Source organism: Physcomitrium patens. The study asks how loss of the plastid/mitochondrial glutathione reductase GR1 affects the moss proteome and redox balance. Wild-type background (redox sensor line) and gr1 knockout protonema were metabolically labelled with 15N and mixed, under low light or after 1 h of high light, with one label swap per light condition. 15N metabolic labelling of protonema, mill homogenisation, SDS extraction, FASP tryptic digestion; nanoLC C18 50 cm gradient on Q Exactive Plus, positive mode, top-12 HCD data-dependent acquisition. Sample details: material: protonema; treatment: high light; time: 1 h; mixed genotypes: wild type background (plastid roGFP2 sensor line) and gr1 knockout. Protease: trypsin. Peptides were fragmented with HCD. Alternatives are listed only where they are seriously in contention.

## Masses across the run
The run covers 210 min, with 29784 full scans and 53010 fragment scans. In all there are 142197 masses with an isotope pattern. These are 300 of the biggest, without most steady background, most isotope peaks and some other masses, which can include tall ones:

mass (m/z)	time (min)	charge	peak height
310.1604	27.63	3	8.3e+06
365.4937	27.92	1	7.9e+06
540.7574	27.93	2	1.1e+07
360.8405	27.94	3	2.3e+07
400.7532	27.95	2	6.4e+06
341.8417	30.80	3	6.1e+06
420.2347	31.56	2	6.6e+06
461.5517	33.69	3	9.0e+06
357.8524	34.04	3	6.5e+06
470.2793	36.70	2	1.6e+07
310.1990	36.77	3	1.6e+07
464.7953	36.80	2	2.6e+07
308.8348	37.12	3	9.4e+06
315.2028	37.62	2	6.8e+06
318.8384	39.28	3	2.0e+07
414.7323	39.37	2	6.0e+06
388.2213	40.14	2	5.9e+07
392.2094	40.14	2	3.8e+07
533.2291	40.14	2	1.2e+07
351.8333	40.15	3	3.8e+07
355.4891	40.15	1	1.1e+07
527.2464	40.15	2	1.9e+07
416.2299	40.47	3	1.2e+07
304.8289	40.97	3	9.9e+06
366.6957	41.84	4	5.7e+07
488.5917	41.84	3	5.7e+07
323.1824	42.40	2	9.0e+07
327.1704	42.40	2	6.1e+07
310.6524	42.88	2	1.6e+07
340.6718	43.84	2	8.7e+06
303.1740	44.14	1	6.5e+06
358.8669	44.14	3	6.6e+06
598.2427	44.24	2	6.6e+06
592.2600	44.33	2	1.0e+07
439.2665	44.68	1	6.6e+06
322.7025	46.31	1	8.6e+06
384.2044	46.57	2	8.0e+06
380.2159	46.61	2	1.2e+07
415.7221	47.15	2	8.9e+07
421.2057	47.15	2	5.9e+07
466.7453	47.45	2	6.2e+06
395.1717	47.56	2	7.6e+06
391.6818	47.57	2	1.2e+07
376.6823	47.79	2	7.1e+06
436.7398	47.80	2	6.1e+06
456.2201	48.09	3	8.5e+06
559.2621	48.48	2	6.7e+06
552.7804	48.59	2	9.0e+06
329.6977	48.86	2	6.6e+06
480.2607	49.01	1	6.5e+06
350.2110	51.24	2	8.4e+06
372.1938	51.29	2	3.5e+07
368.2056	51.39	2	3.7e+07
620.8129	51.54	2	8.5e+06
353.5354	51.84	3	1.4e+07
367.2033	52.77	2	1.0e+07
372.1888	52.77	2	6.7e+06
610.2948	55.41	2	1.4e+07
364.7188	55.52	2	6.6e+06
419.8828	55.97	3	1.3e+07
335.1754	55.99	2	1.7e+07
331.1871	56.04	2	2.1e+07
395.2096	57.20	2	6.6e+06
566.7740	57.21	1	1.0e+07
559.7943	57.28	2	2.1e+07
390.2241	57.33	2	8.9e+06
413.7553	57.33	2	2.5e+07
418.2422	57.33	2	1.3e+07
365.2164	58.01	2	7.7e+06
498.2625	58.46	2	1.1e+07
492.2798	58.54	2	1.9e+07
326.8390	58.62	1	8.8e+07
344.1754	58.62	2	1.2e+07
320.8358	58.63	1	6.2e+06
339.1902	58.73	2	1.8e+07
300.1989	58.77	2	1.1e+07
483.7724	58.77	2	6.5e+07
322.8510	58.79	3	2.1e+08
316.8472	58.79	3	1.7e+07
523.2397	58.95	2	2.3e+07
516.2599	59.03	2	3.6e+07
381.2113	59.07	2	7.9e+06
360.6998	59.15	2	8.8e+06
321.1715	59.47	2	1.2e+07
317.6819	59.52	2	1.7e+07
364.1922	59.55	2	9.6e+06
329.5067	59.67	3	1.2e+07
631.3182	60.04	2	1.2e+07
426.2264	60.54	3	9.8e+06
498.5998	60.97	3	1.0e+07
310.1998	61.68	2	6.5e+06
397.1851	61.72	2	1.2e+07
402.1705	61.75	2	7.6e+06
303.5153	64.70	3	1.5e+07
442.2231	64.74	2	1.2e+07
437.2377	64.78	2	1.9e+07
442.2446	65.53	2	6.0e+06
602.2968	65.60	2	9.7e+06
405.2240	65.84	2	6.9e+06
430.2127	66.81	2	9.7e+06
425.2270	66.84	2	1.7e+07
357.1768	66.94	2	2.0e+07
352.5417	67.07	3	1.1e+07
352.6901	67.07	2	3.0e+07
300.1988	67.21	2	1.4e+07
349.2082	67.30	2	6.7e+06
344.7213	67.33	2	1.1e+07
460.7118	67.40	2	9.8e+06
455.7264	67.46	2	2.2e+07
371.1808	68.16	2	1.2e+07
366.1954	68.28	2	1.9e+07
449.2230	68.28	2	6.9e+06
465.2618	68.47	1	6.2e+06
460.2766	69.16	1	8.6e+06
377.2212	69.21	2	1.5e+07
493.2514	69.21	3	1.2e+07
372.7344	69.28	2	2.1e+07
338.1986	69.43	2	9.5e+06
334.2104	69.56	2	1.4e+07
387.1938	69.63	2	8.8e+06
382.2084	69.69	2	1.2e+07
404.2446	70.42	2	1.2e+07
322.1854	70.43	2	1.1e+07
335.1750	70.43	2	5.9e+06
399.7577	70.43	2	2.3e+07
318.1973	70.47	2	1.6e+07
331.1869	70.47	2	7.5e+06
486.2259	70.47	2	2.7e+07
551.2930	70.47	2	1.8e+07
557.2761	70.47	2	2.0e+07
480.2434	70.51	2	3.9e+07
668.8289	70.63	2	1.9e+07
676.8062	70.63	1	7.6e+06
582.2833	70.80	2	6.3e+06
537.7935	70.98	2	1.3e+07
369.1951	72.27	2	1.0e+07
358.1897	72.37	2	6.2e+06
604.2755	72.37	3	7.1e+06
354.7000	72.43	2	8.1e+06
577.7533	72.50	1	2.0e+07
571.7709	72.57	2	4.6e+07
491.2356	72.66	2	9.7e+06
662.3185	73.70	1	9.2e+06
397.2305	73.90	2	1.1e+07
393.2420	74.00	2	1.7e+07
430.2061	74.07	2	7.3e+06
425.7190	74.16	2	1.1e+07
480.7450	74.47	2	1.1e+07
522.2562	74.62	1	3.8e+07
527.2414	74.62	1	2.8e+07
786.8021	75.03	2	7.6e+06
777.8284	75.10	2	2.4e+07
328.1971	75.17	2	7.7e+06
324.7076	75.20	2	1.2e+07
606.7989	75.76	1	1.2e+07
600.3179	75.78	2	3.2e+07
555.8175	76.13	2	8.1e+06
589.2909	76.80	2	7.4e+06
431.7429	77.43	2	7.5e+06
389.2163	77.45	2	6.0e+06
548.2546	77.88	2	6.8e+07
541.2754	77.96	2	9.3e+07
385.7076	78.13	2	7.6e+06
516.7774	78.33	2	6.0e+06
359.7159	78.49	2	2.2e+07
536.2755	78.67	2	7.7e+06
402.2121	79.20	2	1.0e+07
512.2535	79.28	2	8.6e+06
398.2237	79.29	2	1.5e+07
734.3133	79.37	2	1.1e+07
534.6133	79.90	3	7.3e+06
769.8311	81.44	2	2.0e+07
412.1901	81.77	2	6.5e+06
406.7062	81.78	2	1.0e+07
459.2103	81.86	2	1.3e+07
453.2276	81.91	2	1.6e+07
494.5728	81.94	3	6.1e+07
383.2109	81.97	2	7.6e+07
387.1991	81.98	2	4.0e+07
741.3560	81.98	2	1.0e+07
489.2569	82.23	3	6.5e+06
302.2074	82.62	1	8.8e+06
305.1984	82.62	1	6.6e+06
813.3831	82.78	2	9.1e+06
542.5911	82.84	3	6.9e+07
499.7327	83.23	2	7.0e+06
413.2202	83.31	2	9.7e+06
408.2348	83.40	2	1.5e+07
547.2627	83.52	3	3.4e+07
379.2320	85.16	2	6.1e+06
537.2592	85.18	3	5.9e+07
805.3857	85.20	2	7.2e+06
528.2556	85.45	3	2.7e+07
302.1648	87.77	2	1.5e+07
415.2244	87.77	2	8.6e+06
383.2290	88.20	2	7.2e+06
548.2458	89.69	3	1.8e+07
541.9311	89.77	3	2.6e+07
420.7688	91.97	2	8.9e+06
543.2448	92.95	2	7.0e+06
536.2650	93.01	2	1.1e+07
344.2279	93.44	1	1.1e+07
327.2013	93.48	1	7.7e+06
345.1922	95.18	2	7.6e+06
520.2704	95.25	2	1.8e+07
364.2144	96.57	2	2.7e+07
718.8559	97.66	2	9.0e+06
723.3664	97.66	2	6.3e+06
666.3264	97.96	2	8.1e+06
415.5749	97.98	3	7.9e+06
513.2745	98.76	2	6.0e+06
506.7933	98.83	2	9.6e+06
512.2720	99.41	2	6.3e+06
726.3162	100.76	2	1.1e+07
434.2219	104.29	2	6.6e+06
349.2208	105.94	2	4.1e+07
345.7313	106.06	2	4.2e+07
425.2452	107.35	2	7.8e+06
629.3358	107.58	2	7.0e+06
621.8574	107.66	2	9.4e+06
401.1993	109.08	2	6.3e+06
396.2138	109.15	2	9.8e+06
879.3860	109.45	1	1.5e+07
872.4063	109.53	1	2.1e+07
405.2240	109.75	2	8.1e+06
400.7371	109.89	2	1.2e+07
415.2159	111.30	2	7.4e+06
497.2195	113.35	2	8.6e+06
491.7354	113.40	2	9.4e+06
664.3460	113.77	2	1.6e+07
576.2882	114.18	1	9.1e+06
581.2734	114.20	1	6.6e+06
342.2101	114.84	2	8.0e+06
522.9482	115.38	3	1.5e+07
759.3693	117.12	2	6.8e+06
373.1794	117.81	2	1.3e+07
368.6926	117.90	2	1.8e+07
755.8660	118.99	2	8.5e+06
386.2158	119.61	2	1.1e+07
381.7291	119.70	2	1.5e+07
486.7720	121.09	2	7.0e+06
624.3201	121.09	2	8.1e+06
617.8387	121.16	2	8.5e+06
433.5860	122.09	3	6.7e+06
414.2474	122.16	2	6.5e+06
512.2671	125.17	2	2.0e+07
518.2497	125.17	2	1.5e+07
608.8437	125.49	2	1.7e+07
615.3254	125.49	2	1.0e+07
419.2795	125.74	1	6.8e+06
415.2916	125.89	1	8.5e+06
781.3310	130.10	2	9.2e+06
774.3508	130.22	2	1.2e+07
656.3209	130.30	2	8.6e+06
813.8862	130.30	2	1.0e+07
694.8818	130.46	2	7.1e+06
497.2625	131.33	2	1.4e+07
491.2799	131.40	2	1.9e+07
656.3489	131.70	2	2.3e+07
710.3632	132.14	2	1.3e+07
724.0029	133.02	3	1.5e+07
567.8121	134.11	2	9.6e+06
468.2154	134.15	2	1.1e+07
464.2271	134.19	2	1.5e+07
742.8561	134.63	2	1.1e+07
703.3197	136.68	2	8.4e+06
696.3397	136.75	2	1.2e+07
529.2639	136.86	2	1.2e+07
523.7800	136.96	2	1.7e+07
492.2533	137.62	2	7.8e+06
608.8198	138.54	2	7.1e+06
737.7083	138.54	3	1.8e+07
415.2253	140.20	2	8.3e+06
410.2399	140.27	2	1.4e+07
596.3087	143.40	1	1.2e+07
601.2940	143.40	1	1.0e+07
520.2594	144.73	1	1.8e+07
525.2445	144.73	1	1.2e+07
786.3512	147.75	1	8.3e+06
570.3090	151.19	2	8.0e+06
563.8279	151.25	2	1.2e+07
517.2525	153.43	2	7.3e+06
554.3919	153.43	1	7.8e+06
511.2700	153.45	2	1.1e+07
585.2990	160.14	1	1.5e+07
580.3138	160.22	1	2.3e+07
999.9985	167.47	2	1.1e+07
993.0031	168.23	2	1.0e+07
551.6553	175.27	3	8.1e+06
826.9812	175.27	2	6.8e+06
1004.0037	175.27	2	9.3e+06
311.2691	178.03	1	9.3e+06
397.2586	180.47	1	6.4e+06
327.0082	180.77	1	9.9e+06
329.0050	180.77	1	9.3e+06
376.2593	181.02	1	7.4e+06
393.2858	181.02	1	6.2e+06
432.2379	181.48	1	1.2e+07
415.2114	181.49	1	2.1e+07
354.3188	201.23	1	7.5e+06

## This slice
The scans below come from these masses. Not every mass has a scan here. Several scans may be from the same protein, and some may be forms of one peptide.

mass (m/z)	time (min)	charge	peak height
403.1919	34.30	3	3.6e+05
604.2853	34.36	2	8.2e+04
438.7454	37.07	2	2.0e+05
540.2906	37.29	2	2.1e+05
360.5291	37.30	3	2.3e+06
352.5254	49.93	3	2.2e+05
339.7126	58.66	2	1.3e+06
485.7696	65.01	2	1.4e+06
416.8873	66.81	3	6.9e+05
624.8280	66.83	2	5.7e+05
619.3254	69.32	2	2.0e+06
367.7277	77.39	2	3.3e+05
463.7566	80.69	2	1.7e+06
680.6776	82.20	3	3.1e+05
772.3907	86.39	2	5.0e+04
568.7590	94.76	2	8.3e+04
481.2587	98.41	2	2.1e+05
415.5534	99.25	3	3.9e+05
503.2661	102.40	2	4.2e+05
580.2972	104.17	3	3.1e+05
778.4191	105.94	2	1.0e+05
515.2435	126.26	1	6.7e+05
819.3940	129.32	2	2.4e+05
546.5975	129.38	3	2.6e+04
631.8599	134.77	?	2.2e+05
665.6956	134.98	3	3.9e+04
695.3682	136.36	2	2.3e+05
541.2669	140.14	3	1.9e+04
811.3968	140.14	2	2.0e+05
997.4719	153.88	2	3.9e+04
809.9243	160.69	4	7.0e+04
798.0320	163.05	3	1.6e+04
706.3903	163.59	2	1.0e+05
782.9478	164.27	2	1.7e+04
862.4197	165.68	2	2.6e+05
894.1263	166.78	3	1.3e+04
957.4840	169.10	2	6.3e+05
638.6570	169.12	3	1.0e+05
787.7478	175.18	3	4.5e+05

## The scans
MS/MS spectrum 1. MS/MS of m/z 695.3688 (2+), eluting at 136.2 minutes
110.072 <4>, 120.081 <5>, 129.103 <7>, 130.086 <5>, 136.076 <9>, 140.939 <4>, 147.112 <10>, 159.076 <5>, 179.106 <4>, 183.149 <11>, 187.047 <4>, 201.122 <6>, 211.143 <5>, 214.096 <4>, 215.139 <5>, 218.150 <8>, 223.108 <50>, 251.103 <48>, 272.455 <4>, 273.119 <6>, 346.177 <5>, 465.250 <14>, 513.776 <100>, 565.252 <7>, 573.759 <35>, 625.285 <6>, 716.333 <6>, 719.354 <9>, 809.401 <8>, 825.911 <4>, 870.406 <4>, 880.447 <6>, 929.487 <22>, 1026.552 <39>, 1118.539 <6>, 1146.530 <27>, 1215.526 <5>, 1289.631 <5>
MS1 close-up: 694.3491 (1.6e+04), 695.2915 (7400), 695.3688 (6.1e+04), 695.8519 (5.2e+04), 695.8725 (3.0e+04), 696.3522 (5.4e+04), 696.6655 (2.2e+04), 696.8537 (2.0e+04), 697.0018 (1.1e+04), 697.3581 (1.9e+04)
Best candidate: SYLPPLSDDAIAK 0.99
Peak identities:
ion	m/z
y10²⁺	513.776
a2	223.108
b2	251.103
y10	1026.552
y9	929.487
y9²⁺	465.250
int. LP-CO	183.149
y1	147.112
y7	719.354
imm Y	136.076
y2	218.150
y1-H2O	129.103
y2-NH3	201.122
int. PPLSDD	625.285
y1-NH3	130.086
b3-H2O	346.177
int. LP	211.143

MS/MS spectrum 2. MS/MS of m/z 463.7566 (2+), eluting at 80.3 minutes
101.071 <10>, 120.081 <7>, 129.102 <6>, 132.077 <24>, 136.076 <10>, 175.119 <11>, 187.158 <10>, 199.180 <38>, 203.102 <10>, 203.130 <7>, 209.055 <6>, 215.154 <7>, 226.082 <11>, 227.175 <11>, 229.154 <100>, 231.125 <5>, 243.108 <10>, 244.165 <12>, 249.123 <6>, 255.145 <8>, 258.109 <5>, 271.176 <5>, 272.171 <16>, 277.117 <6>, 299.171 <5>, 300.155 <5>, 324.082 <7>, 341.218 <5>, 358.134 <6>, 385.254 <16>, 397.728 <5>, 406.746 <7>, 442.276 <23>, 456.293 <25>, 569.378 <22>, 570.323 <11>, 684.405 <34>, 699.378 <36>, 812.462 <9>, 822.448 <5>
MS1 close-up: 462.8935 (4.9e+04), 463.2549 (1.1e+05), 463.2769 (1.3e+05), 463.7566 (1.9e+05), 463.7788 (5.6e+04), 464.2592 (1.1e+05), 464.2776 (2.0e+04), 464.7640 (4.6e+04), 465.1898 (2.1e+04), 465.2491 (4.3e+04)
Best candidate: NQDLALPR 0.99
Peak identities:
ion	m/z
y6	684.405
y4	456.293
y5	569.378
y3	385.254
y2	272.171
y1	175.119
b2-NH3	226.082
b2	243.108
imm Q	101.071
y7	812.462
y2-NH3	255.145
b3	358.134
y7-H2O²⁺	397.728
int. DLA	300.155

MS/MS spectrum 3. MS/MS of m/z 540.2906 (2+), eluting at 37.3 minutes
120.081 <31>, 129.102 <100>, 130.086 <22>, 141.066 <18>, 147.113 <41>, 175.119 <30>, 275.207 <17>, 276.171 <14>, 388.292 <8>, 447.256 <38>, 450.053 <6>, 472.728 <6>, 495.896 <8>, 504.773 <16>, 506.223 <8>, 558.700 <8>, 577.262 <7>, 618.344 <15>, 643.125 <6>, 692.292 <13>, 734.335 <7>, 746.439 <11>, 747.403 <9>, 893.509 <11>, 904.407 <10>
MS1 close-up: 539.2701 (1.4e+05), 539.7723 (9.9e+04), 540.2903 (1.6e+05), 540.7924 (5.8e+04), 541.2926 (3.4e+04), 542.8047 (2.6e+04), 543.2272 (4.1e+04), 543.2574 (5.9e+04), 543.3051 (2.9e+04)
Best candidate: ADFKDDIKK 0.99
Peak identities:
ion	m/z
y1-H2O	129.102
y1	147.113
y7²⁺	447.256
imm F	120.081
y1-NH3	130.086
y2	275.207
y8²⁺	504.773
y5	618.344
int. FK	276.171
b6	692.292
y6	746.439
y7	893.509
y3	388.292
int. DFKD	506.223
b5	577.262

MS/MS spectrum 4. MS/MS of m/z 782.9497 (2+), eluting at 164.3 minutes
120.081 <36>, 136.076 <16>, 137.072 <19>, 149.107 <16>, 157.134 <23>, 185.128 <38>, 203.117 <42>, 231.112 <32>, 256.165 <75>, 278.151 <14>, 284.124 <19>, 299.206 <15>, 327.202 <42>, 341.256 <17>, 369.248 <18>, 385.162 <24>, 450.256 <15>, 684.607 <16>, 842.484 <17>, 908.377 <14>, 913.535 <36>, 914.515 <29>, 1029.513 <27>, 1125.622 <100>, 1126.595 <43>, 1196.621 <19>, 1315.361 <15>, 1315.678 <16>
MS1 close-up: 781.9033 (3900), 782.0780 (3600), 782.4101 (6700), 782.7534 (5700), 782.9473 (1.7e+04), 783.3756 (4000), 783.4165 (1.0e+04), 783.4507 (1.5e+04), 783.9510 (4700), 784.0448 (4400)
Best candidate: AIALAPDAPVPFLNR 0.90
Peak identities:
ion	m/z
b3	256.165
b2	185.128
imm F	120.081
a2	157.134
int. APD	284.124
b4	369.248
a4	341.256
y7	842.484

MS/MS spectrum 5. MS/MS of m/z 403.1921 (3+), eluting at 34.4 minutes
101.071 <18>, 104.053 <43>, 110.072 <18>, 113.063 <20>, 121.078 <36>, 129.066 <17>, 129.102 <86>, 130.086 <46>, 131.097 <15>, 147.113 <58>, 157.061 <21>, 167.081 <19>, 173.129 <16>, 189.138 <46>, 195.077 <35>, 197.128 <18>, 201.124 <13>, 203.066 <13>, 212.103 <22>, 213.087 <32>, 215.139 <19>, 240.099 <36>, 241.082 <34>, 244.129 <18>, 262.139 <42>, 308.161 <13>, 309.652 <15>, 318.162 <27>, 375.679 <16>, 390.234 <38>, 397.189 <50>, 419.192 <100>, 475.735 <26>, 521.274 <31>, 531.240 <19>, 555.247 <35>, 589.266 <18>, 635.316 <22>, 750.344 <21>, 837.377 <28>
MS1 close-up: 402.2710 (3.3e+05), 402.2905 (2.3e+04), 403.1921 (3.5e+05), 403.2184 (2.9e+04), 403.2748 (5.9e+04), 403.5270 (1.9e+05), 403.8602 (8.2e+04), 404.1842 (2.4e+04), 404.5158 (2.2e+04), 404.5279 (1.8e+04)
Best candidate: QELSDNMKDK 0.99
Peak identities:
ion	m/z
y7²⁺	419.192
y1-H2O	129.102
y1	147.113
precursor-H2O³⁺	397.189
y1-NH3	130.086
imm M	104.053
y2	262.139
y3	390.234
b2-H2O	240.099
b5-H2O	555.247
b2-NH3	241.082
y4	521.274
y7	837.377
y5²⁺	318.162
y8²⁺	475.735
y5	635.316
y6	750.344
a1	101.071
y2-H2O	244.129
y6²⁺	375.679
int. LS-CO	173.129
y5-NH3²⁺	309.652
int. SD	203.066
int. LS	201.124

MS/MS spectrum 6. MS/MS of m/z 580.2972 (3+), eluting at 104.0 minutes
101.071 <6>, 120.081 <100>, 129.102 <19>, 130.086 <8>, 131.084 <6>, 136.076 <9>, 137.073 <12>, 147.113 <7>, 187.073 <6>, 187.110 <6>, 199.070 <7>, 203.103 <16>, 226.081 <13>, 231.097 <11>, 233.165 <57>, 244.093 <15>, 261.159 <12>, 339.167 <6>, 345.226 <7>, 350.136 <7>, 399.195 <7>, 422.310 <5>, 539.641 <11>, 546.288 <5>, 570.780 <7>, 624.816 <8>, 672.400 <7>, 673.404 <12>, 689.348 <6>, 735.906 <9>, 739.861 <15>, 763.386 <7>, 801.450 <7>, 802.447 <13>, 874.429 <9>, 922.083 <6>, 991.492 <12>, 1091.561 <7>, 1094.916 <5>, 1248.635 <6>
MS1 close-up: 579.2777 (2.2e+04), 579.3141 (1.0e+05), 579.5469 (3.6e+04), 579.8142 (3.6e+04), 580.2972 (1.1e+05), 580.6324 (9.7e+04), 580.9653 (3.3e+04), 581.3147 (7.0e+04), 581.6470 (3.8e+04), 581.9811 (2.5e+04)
Best candidate: FLTEGTVDINHLHDK 0.99
Peak identities:
ion	m/z
imm F	120.081
a2	233.165
y1-H2O	129.102
int. TE-CO	203.103
y13²⁺	739.861
y8	991.492
b2	261.159
int. TE	231.097
y11²⁺	624.816
y1-NH3	130.086
y1	147.113
y3	399.195
y6	763.386
y11	1248.635
y12²⁺	689.348
int. EG	187.073

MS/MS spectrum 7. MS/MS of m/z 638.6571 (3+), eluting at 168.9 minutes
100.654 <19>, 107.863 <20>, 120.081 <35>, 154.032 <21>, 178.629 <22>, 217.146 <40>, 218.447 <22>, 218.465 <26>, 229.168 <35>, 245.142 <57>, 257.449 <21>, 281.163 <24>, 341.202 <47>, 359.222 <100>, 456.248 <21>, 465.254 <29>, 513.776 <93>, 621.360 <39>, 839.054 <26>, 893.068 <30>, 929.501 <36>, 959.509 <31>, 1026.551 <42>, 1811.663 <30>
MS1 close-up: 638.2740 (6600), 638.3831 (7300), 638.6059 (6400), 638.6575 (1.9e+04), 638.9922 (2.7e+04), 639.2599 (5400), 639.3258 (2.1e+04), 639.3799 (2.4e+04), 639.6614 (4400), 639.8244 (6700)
Against scan 1, this peptide measures about 524.23 Da heavier. The peaks in common include that scan's y9, y9²⁺, y10 and y10²⁺.
Best candidate: FETFSYLPPLSDDAIAK 0.60
Peak identities:
ion	m/z
y10²⁺	513.776
y10	1026.551
y9	929.501
imm F	120.081
y9²⁺	465.254
y9-H2O²⁺	456.248

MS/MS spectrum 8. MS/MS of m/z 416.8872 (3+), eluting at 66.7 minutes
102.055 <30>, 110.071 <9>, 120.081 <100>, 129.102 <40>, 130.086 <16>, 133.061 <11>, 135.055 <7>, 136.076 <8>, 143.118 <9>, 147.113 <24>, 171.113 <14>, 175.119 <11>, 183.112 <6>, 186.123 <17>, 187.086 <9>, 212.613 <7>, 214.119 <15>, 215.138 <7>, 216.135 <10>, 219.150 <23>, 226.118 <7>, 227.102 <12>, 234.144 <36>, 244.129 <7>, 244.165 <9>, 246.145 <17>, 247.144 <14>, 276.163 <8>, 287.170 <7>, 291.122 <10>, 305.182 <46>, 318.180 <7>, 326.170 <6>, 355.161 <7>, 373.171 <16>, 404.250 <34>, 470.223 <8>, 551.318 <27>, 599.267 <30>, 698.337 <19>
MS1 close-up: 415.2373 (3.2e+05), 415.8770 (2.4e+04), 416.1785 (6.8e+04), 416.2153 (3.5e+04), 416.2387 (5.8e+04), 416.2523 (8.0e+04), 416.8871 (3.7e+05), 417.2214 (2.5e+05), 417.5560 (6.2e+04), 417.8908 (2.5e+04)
Best candidate: KDEPEVFVASK 0.99
Peak identities:
ion	m/z
imm F	120.081
y3	305.182
y1-H2O	129.102
y2	234.144
y4	404.250
imm E	102.055
b5	599.267
y5	551.318
y1	147.113
int. VF-CO	219.150
b6	698.337
b3	373.171
y1-NH3	130.086
int. VA	171.113
int. VF	247.144
b2-NH3	227.102
a2	216.135
int. VA-CO	143.118
b4	470.223
y5²⁺	276.163
b2-H2O	226.118
int. FVA	318.180
y3-H2O	287.170
b2	244.129
b3-H2O	355.161
int. PEV	326.170

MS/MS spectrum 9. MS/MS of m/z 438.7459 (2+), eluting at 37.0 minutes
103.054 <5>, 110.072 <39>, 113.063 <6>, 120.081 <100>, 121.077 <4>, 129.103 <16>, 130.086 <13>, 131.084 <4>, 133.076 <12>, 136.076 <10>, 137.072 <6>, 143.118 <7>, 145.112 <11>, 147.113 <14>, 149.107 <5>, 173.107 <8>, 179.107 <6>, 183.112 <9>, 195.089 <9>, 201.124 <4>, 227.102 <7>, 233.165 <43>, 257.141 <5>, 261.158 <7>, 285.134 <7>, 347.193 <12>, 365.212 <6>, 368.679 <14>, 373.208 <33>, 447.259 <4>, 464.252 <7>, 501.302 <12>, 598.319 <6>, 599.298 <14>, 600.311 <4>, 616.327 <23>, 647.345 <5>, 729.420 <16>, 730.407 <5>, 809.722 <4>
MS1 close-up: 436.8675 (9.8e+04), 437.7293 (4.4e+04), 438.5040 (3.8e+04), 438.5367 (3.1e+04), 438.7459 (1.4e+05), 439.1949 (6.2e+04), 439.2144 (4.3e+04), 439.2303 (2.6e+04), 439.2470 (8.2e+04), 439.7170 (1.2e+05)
Best candidate: FLDKPEK 0.99
Peak identities:
ion	m/z
imm F	120.081
a2	233.165
y3	373.208
y5	616.327
y6	729.420
y1-H2O	129.103
y1	147.113
y5-NH3	599.298
y1-NH3	130.086
y4	501.302
b2	261.158
int. PE	227.102
y5-H2O	598.319
y6²⁺	365.212

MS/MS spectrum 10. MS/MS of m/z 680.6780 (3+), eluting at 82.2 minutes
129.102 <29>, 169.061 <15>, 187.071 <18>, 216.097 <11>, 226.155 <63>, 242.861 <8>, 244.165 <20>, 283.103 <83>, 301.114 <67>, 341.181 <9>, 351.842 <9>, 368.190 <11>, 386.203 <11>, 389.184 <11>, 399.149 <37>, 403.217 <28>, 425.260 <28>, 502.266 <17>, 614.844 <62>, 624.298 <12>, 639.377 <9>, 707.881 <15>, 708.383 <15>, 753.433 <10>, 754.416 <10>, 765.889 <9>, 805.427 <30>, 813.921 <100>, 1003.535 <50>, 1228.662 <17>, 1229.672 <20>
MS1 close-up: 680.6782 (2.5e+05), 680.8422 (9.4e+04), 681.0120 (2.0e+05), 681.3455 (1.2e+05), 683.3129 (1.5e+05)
Best candidate: EGNLPDADPKPTPPADHLR 0.99
Peak identities:
ion	m/z
y15²⁺	813.921
b3-H2O	283.103
b3	301.114
int. PK	226.155
y11²⁺	614.844
y9	1003.535
int. PDAD	399.149
y7	805.427
y3	425.260
y7²⁺	403.217
y11 iso1	1229.672
b2	187.071
y9²⁺	502.266
y11	1228.662
y6	708.383
b2-H2O	169.061
y13²⁺	707.881
int. PDADPK	624.298
int. DPK	341.181

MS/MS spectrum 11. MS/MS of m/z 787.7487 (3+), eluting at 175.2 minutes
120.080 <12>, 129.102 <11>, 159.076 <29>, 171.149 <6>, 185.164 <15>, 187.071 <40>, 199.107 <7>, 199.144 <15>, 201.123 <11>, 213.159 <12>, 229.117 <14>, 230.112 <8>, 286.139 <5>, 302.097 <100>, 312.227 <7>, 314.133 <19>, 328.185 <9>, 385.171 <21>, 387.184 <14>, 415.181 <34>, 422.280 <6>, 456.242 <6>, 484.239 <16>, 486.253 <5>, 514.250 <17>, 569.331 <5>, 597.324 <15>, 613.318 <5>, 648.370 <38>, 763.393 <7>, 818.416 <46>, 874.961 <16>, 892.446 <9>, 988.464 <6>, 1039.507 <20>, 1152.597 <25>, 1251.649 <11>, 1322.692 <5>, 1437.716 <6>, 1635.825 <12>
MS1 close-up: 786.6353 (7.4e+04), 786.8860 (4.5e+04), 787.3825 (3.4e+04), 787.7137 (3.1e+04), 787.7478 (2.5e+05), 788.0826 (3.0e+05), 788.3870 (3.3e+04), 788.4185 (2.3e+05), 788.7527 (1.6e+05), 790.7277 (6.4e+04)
Best candidate: DADLVVLPTDAVLFEDPEFKK 0.99
Peak identities:
ion	m/z
b3	302.097
y14²⁺	818.416
b2	187.071
y5	648.370
b4	415.181
a2	159.076
y9	1152.597
int. PTDA	385.171
y8	1039.507
int. PTD	314.133
b5	514.250
int. PTDAV	484.239
y15²⁺	874.961
int. VV	199.144
int. PTDAVL	597.324
int. LV-CO	185.164
int. DL	229.117
a4	387.184
y14	1635.825
int. LV	213.159
imm F	120.080
int. DL-CO	201.123
y10	1251.649
y1-H2O	129.102
y7	892.446
int. DLV	328.185
int. PT	199.107
int. LVV	312.227
y6	763.393
y3	422.280
int. VV-CO	171.149
y12	1437.716
int. DAV	286.139
a5	486.253
y11	1322.692
b6	613.318

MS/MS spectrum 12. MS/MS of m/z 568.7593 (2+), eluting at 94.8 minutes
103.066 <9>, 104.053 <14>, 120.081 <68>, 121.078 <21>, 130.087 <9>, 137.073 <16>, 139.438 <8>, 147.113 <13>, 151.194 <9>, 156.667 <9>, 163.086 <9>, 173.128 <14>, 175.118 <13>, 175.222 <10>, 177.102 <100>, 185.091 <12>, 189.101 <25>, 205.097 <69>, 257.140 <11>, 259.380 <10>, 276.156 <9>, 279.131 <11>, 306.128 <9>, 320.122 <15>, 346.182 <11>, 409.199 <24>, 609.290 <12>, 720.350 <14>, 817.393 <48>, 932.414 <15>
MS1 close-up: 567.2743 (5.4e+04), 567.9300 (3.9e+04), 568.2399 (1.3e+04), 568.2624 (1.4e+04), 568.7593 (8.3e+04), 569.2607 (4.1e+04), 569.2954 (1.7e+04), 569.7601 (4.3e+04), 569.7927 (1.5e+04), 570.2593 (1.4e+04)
Best candidate: GFDPDTDLEK 0.99
Peak identities:
ion	m/z
a2	177.102
b2	205.097
imm F	120.081
y7	817.393
y7²⁺	409.199
y8	932.414
b3	320.122
y6	720.350
y1	147.113
y2	276.156
y1-NH3	130.087

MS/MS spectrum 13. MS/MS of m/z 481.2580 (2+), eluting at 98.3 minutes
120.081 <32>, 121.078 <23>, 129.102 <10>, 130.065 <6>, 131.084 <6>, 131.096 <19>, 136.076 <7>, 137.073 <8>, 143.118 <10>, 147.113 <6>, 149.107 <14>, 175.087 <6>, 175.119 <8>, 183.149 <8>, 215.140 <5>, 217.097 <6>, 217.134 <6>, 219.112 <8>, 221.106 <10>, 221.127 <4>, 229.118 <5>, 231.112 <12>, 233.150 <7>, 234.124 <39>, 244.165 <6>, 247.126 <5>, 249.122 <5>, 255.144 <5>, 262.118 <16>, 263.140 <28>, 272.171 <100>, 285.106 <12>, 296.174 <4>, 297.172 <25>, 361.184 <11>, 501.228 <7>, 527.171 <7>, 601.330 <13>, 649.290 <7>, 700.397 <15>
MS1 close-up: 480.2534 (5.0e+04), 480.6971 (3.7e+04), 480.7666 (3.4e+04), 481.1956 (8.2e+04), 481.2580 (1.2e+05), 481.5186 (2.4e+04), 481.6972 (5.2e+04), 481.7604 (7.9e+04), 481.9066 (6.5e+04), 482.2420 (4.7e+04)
Best candidate: NFVITDPR 0.95
Peak identities:
ion	m/z
y2	272.171
a2	234.124
imm F	120.081
b2	262.118
y6	700.397
y5	601.330
b3	361.184
y1	175.119
y2-NH3	255.144
int. IT	215.140

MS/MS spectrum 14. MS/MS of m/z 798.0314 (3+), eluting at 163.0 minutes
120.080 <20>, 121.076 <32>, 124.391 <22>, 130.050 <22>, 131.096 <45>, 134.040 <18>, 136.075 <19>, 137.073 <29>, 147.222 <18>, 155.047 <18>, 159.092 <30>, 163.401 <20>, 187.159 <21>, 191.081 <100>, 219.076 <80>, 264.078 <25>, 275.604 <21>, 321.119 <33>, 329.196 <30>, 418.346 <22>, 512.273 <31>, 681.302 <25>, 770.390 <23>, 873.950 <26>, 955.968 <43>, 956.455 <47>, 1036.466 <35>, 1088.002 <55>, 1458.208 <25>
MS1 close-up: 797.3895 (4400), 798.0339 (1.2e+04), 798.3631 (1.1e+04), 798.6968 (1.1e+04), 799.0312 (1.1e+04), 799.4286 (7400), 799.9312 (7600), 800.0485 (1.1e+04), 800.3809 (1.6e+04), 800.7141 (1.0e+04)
Best candidate: not identified

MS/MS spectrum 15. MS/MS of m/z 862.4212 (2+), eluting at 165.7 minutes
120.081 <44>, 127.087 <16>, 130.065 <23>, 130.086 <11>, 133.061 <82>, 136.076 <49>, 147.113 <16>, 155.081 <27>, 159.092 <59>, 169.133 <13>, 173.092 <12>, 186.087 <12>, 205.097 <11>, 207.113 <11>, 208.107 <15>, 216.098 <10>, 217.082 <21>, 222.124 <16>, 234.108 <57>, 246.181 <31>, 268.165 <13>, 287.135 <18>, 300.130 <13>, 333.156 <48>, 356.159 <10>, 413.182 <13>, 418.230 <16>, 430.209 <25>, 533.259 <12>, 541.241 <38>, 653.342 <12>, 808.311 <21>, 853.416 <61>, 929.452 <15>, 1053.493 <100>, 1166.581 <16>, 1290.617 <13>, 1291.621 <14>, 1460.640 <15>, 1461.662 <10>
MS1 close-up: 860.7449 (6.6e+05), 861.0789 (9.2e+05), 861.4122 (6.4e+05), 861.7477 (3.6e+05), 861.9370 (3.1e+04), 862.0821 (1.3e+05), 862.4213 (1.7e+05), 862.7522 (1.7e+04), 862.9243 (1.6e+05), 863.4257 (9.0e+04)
Best candidate: QPFGQIPFFEDGDVK 0.99
Peak identities:
ion	m/z
y9	1053.493
precursor-H2O²⁺	853.416
int. FGQ	333.156
imm F	120.081
b5-NH3	541.241
y2	246.181
b4	430.209
y10	1166.581
y1	147.113
y4	418.230
b2-H2O	208.107
b13-H2O	1460.640
b4-NH3	413.182
int. GQ	186.087
b6-H2O	653.342
y5	533.259
int. FG	205.097
y1-NH3	130.086
b3-NH3	356.159

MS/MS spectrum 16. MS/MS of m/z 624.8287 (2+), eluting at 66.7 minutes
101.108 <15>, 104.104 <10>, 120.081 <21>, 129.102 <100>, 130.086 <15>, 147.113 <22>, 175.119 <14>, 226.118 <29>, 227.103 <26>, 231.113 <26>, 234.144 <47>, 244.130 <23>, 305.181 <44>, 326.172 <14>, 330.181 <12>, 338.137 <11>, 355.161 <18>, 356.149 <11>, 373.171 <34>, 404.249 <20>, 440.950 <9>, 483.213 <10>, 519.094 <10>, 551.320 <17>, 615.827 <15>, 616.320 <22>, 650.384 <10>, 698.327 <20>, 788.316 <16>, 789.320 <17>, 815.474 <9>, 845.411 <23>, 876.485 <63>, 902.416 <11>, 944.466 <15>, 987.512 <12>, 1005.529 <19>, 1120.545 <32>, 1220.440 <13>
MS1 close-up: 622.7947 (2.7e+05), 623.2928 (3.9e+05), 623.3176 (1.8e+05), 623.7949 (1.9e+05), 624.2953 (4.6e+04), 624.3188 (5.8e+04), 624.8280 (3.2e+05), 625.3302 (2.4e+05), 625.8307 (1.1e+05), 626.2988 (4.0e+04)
Same neutral mass as scan 8, at another charge and at about the same time. The peaks in common include scan 8's b2, b3, b6, y1, y2, y3, y4 and y5.
Best candidate: KDEPEVFVASK 0.99
Peak identities:
ion	m/z
y1-H2O	129.102
y8	876.485
y2	234.144
y3	305.181
b3	373.171
y10	1120.545
b2-H2O	226.118
b2-NH3	227.103
b2	244.130
b7	845.411
y1	147.113
precursor-NH3²⁺	616.320
imm F	120.081
b6	698.327
y4	404.249
y9	1005.529
b3-H2O	355.161
y5	551.320
b8	944.466
a1	101.108
y1-NH3	130.086
precursor-H2O²⁺	615.827
int. PEV	326.172
y9-H2O	987.512
b3-NH3	356.149
y6	650.384

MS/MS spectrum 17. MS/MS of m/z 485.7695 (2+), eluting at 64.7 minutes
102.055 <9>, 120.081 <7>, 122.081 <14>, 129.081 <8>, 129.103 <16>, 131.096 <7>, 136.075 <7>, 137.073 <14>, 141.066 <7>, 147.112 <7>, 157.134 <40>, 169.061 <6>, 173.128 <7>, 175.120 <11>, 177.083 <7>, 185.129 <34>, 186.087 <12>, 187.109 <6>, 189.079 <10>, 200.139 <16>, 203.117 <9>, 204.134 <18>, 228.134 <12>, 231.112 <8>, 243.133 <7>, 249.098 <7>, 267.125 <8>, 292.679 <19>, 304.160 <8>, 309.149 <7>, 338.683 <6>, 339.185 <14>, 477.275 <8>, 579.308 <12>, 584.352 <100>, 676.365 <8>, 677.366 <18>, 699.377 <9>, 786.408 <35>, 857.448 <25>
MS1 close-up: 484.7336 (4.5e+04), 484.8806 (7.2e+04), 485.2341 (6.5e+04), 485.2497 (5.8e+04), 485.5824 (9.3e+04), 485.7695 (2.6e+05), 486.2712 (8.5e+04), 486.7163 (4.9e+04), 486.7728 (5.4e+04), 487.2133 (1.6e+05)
Best candidate: IASDPAQLR 0.99
Peak identities:
ion	m/z
y5	584.352
a2	157.134
y7	786.408
b2	185.129
y8	857.448
y5²⁺	292.679
y1	175.120
y6	699.377

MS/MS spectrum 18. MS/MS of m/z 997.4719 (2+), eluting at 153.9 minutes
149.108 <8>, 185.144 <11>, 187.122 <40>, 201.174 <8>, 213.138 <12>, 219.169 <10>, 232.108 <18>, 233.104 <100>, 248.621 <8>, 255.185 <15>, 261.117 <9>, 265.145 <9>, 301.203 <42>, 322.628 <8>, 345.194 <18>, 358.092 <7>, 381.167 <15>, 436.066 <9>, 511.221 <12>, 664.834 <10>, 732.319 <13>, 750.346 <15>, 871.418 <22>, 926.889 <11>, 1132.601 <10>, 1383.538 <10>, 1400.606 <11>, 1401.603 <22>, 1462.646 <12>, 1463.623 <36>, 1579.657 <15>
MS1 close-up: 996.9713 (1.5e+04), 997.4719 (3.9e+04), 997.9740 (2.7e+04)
Best candidate: unassigned

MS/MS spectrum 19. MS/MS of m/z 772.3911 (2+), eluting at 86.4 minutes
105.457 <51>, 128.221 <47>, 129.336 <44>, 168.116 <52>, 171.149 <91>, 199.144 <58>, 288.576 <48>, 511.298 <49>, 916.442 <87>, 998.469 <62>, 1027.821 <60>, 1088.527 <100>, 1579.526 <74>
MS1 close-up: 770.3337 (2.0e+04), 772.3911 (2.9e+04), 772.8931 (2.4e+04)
Best candidate: VVQETANNIDDAVR 0.60
Peak identities:
ion	m/z
y10	1088.527
a2	171.149
y8	916.442
b2	199.144

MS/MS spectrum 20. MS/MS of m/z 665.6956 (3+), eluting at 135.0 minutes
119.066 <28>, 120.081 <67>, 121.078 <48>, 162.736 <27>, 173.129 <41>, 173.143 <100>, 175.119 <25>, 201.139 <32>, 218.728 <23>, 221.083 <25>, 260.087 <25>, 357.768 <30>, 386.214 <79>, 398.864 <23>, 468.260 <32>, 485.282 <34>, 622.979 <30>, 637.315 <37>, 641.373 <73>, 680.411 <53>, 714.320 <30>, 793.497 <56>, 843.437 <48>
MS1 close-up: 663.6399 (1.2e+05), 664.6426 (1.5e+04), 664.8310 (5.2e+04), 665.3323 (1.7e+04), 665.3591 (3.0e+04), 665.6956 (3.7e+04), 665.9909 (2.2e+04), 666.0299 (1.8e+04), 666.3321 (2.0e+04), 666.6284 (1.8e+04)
Best candidate: RPDVIVIATDASDGVVPNR selected as M+1 0.90
Peak identities:
ion	m/z
y3	386.214
y6	641.373
b7	793.497
b6	680.411
y8	843.437
y4	485.282
b4	468.260
y1	175.119
int. SDG	260.087

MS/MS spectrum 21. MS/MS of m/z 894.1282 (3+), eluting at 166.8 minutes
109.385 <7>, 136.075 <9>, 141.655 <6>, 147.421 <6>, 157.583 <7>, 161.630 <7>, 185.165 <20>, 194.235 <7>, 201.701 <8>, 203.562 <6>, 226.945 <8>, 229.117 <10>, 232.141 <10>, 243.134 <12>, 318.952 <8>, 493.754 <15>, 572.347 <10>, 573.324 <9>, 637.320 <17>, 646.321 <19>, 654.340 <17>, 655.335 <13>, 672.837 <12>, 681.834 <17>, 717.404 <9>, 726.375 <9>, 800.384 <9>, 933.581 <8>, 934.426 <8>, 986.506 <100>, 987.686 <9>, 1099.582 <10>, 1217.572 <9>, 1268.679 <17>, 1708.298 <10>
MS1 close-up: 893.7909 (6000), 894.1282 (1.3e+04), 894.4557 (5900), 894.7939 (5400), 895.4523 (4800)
Best candidate: HLGQFAPLGGETTAAELPGDWVSIGR selected as M+1 0.90
Peak identities:
ion	m/z
y9	986.506
b13-H2O²⁺	646.321
b6	654.340
b14-H2O²⁺	681.834
b6-NH3	637.320
y9²⁺	493.754
b13²⁺	655.335
int. EL	243.134
y10	1099.582
y2	232.141
b15²⁺	726.375
y6	717.404

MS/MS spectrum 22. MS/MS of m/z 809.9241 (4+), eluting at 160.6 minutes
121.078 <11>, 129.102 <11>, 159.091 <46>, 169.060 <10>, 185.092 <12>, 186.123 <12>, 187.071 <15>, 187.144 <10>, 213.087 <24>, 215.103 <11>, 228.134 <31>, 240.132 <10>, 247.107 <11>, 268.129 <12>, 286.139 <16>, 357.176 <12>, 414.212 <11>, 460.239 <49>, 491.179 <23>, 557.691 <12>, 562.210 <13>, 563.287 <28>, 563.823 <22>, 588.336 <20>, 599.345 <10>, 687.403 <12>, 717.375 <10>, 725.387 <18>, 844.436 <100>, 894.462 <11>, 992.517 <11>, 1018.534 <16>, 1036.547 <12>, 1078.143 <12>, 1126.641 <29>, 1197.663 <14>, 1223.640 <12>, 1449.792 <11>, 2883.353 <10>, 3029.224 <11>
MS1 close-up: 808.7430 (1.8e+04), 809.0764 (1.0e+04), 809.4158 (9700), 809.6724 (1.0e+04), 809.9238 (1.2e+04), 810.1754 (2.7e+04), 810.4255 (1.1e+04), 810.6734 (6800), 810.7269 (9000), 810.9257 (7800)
Best candidate: EGVATAISHGLWLNVPDYDAPTQLVKPSEK selected as M+1 0.90
Peak identities:
ion	m/z
y15²⁺	844.436
y4	460.239
imm W	159.091
int. LN	228.134
y10	1126.641
y15³⁺	563.287
int. PD	213.087
int. PDYD	491.179
y10²⁺	563.823
y5	588.336
b14²⁺	725.387
b11-H2O	1018.534
b3	286.139
b2	187.071
y11	1197.663
int. PDYDA	562.210
b4	357.176
b11	1036.547
b3-H2O	268.129
y6	687.403
int. PS	185.092
y1-H2O	129.102
int. WLN	414.212
b2-H2O	169.060
y11²⁺	599.345

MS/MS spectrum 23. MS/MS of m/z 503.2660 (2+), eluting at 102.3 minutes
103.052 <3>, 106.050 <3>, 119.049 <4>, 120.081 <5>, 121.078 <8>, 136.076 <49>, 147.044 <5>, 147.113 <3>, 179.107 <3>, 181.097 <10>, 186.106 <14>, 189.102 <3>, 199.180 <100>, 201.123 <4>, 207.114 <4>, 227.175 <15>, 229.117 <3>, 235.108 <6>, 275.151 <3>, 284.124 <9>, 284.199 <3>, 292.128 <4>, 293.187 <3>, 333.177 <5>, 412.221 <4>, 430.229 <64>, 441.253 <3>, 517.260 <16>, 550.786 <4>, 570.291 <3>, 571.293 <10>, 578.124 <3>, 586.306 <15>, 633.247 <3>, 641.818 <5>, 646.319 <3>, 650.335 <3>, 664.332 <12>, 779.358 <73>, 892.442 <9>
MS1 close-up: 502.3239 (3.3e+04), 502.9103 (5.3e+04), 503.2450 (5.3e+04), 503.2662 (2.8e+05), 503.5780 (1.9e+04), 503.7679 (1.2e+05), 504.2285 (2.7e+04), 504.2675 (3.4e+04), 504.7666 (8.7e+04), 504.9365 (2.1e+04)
Best candidate: LIDFSPGEK 0.99
Peak identities:
ion	m/z
a2	199.180
y7	779.358
y4	430.229
y5	517.260
b2	227.175
y6	664.332
int. PGE	284.124
y8	892.442
int. FS	235.108
imm F	120.081
y3	333.177
y4-H2O	412.221
int. FS-CO	207.114
int. ID-CO	201.123
y1	147.113
y6-H2O	646.319
int. ID	229.117

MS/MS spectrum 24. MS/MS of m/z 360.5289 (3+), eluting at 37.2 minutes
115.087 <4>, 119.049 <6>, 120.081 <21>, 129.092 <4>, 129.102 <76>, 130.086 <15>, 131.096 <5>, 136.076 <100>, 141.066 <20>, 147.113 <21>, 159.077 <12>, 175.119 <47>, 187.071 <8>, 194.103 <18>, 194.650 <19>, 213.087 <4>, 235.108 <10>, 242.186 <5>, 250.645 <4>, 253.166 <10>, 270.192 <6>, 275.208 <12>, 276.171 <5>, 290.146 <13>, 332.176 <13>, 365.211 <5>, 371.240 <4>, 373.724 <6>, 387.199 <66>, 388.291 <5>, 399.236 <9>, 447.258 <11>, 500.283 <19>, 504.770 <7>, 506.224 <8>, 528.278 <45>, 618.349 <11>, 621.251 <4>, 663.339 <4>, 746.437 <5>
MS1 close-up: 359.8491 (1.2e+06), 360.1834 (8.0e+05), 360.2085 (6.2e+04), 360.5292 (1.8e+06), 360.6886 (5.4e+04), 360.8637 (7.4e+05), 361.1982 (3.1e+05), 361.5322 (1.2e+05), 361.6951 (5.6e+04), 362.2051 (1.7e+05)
The same neutral mass as scan 3, in a different charge state and at about the same time. Recurring here: scan 3's y1, y2, y3, y5, y6, y7²⁺ and y8²⁺.
Best candidate: ADFKDDIKK 0.99
Peak identities:
ion	m/z
y1-H2O	129.102
y1	147.113
imm F	120.081
y3²⁺	194.650
y1-NH3	130.086
y2	275.208
a2	159.077
y5	618.349
y7²⁺	447.258
b2	187.071
int. DFKD	506.224
y8²⁺	504.770
y6²⁺	373.724
y6	746.437
y3	388.291
y6-NH3²⁺	365.211

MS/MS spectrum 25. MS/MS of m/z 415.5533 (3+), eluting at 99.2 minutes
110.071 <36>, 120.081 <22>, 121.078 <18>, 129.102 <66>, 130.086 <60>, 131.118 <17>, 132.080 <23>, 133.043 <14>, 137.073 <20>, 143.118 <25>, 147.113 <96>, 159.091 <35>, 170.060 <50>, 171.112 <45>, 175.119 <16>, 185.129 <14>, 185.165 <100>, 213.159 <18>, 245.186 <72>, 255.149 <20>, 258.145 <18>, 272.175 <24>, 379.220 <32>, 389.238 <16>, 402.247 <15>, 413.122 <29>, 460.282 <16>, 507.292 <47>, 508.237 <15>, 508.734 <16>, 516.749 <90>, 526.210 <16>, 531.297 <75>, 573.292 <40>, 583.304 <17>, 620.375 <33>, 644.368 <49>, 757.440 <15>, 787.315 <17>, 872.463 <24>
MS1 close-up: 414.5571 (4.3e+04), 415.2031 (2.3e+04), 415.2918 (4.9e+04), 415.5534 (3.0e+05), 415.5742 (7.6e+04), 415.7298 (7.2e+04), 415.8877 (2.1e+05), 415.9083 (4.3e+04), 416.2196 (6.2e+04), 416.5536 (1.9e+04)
Best candidate: VIC[+57.0215]DHLGFGVK 0.99
Peak identities:
ion	m/z
a2	185.165
y1	147.113
y9²⁺	516.749
y1-H2O	129.102
y1-NH3	130.086
y5	507.292
int. LG	171.112
y10²⁺	573.292
imm H	110.071
y6	620.375
y7²⁺	379.220
int. C[+57.0215]DH	413.122
int. LG-CO	143.118
y8	872.463
imm F	120.081
b2	213.159
int. IC[+57.0215]DH	526.210
y7	757.440
y9-NH3²⁺	508.237
imm C(cam)	133.043

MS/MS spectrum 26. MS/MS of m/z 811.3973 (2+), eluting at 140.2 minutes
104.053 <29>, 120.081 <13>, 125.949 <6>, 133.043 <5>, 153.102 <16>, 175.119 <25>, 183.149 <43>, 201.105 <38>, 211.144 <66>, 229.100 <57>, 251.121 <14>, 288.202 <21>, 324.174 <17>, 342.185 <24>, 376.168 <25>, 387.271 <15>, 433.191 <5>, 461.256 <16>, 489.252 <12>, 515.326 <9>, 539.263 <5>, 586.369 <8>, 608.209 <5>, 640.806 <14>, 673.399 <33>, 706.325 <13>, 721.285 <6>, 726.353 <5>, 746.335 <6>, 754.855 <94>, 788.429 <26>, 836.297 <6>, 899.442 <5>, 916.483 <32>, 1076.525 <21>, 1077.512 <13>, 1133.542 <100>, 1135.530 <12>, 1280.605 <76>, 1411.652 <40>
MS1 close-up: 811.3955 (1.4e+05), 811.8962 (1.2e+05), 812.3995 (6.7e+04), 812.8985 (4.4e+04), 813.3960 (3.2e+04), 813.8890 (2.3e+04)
Best candidate: LPMFGC[+57.0215]QDSAQVLR 0.99
Peak identities:
ion	m/z
y10	1133.542
y13²⁺	754.855
y11	1280.605
b2	211.144
int. PM	229.100
a2	183.149
y12	1411.652
int. PM-CO	201.105
y6	673.399
y8	916.483
imm M	104.053
y7	788.429
y1	175.119
int. PMF	376.168
b3	342.185
y9	1076.525
y2	288.202
b3-H2O	324.174
a4	461.256
y3	387.271
y11²⁺	640.806
imm F	120.081
y12²⁺	706.325
b4	489.252
y4	515.326
y5	586.369
y13-NH3²⁺	746.335
int. PMFG	433.191
imm C(cam)	133.043

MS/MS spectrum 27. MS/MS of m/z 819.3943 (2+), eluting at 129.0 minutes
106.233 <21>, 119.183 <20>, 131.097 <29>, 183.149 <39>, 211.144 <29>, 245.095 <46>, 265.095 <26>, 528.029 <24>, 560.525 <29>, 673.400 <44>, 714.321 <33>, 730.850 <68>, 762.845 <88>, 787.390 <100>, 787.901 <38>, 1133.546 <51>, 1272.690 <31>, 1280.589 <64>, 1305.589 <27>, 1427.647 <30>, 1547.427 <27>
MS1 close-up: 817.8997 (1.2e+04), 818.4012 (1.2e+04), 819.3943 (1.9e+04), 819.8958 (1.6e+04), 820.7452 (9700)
Relative to scan 26, the neutral mass is about 15.99 Da heavier. Shared peaks include scan 26's b2, y6, y10 and y11. Shifted by that mass, divided by the ion's charge: scan 26's y12 to 1427.647, y12²⁺ to 714.321, y13²⁺ to 762.845.
Best candidate: LPM[+15.9949]FGC[+57.0215]QDSAQVLR 0.90
Peak identities:
ion	m/z
precursor-CH4SO²⁺	787.390
y13²⁺	762.845
y13-CH4SO²⁺	730.850
y11	1280.589
y10	1133.546
int. PM[+15.9949]	245.095
y6	673.400
a2	183.149
y12²⁺	714.321
y12	1427.647
b2	211.144

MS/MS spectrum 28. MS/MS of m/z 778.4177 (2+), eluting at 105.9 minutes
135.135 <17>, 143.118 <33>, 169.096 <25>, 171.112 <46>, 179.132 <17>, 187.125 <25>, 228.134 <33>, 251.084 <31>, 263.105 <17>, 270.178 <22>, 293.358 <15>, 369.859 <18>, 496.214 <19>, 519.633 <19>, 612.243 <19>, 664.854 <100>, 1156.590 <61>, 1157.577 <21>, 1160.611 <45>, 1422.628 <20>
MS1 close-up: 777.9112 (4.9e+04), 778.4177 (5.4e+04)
Best candidate: no confident match

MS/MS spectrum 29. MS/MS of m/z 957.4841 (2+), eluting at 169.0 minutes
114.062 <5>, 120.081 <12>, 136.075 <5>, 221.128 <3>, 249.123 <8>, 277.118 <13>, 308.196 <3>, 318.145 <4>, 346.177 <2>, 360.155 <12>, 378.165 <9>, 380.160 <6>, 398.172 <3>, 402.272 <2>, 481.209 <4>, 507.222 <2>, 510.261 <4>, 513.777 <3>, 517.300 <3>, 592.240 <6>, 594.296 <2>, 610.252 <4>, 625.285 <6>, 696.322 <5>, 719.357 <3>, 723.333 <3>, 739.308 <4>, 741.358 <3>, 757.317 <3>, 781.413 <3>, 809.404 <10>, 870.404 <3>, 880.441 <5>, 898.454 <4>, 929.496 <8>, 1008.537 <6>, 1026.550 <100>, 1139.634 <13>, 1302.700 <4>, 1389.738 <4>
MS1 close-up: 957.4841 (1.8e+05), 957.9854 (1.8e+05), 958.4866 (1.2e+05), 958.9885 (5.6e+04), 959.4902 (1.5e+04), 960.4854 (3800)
Relative to scan 1, the neutral mass is about 524.23 Da heavier. The peaks in common include scan 1's y7, y9, y10 and y10²⁺.
Best candidate: FETFSYLPPLSDDAIAK 0.99
Peak identities:
ion	m/z
y10	1026.550
b2	277.118
y11	1139.634
b3-H2O	360.155
imm F	120.081
b3	378.165
a2	249.123
y9	929.496
int. FSY-H2O	380.160
y10-H2O	1008.537
int. PPLSDD	625.285
imm Y	136.075
y12	1302.700
y13	1389.738
int. PPLSD	510.261
int. FSY	398.172
y10²⁺	513.777
b6-H2O	757.317
y7	719.357
y5	517.300
int. LPP	308.196
b7-H2O	870.404
b4-H2O	507.222
y4	402.272

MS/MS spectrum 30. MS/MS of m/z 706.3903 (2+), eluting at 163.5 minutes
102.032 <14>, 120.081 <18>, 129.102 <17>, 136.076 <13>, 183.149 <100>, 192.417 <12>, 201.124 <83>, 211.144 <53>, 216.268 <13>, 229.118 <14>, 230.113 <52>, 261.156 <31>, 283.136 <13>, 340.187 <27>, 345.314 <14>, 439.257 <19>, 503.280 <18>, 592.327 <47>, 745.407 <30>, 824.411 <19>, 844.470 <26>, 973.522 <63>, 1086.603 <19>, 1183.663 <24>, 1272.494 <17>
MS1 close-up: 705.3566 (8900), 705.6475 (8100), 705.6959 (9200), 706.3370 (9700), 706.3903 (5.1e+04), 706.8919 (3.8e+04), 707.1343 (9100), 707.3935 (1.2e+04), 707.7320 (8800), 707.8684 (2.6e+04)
Best candidate: DIPIEVLELENK 0.99
Peak identities:
ion	m/z
int. IP-CO	183.149
a2	201.124
y8	973.522
int. IP	211.144
y10²⁺	592.327
y2	261.156
y6	745.407
int. PIE	340.187
y7	844.470
y10	1183.663
b4	439.257
y9	1086.603
y4	503.280
y1-H2O	129.102
b2	229.118

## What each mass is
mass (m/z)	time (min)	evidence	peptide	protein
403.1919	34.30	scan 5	QELSDNMKDK	L-ascorbate peroxidase (A9U1S4)
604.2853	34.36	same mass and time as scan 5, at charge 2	QELSDNMKDK	L-ascorbate peroxidase (A9U1S4)
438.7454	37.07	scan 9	FLDKPEK	L-ascorbate peroxidase (A9U1S4)
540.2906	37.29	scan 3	ADFKDDIKK	Serine aminopeptidase S33 domain-containing protein (A9U2A2)
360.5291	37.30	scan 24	ADFKDDIKK	Serine aminopeptidase S33 domain-containing protein (A9U2A2)
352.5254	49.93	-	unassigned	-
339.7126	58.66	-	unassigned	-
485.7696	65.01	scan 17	IASDPAQLR	L-ascorbate peroxidase (A9U1S4)
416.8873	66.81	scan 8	KDEPEVFVASK	L-ascorbate peroxidase (A9U1S4)
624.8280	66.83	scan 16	KDEPEVFVASK	L-ascorbate peroxidase (A9U1S4)
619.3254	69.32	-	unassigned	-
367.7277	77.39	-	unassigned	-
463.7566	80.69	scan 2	NQDLALPR	Serine aminopeptidase S33 domain-containing protein (A9U2A2)
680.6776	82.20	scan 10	EGNLPDADPKPTPPADHLR	L-ascorbate peroxidase (A9U1S4)
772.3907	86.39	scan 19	VVQETANNIDDAVR (uncertain)	PHOTB1, if the peptide is right
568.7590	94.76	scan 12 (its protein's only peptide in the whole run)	GFDPDTDLEK	4-hydroxy-3-methylbut-2-enyl diphosphate reductase (A0A2K1K026) (rests on one peptide)
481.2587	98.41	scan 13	NFVITDPR	PHOTB1
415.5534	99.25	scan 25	VIC[+57.0215]DHLGFGVK	UDP-arabinopyranose mutase (A0A7I4AWG0)
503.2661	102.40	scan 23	LIDFSPGEK	Eukaryotic translation initiation factor 3 subunit B (A0A2K1JWB4)
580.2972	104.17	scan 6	FLTEGTVDINHLHDK	Serine aminopeptidase S33 domain-containing protein (A9U2A2)
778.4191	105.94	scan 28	unassigned	-
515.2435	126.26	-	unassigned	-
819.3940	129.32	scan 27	LPM[+15.9949]FGC[+57.0215]QDSAQVLR	Ribulose bisphosphate carboxylase small subunit, chloroplastic (A0A2K1IWV2)
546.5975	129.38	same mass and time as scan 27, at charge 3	LPM[+15.9949]FGC[+57.0215]QDSAQVLR	Ribulose bisphosphate carboxylase small subunit, chloroplastic (A0A2K1IWV2)
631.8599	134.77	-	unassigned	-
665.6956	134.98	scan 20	RPDVIVIATDASDGVVPNR selected as M+1	Myb-like domain-containing protein (A0A2K1IUS1)
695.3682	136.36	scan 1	SYLPPLSDDAIAK	Ribulose bisphosphate carboxylase small subunit, chloroplastic (A0A2K1IWV2)
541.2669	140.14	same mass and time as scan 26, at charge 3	LPMFGC[+57.0215]QDSAQVLR	Ribulose bisphosphate carboxylase small subunit, chloroplastic (A0A2K1IWV2)
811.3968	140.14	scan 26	LPMFGC[+57.0215]QDSAQVLR	Ribulose bisphosphate carboxylase small subunit, chloroplastic (A0A2K1IWV2)
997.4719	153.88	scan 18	unassigned	-
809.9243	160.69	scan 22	EGVATAISHGLWLNVPDYDAPTQLVKPSEK selected as M+1	UDP-arabinopyranose mutase (A0A7I4AWG0)
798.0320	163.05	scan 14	unassigned	-
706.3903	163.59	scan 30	DIPIEVLELENK	Eukaryotic translation initiation factor 3 subunit B (A0A2K1JWB4)
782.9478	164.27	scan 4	AIALAPDAPVPFLNR	Uncharacterized protein (A0A2K1L0J5)
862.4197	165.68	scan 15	QPFGQIPFFEDGDVK	GSTF3
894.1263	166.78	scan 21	HLGQFAPLGGETTAAELPGDWVSIGR selected as M+1	NADH:ubiquinone reductase (non-electrogenic) (A0A2K1J4N3)
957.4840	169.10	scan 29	FETFSYLPPLSDDAIAK	Ribulose bisphosphate carboxylase small subunit, chloroplastic (A0A2K1IWV2)
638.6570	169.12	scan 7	FETFSYLPPLSDDAIAK (uncertain)	Ribulose bisphosphate carboxylase small subunit, chloroplastic (A0A2K1IWV2), if the peptide is right
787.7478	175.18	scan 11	DADLVVLPTDAVLFEDPEFKK	L-ascorbate peroxidase (A9U1S4)

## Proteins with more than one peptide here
- Scans 1, 26, 27 and 29: 3 peptides of Ribulose bisphosphate carboxylase small subunit, chloroplastic (LOC112272763, A0A2K1IWV2). These scans cover residues 116-132 and 176-189 of its 225 residues. Scan 7 may belong here too.
- Scans 2, 3, 6 and 24: 3 peptides of Serine aminopeptidase S33 domain-containing protein (LOC112296038, A9U2A2). These scans cover residues 175-183 and 435-457 of its 469 residues.
- Scans 5, 8, 9, 10, 11, 16 and 17: 6 peptides of L-ascorbate peroxidase (LOC112285230, A9U1S4). These scans cover residues 90-98, 216-234, 306-326, 363-380 and 389-398 of its 440 residues.
- Scans 22 and 25: 2 peptides of UDP-arabinopyranose mutase (LOC112292358, A0A7I4AWG0). These scans cover residues 229-258 and 318-328 of its 430 residues.
- Scans 23 and 30: 2 peptides of Eukaryotic translation initiation factor 3 subunit B (LOC112288509, A0A2K1JWB4). These scans cover residues 269-277 and 463-474 of its 726 residues.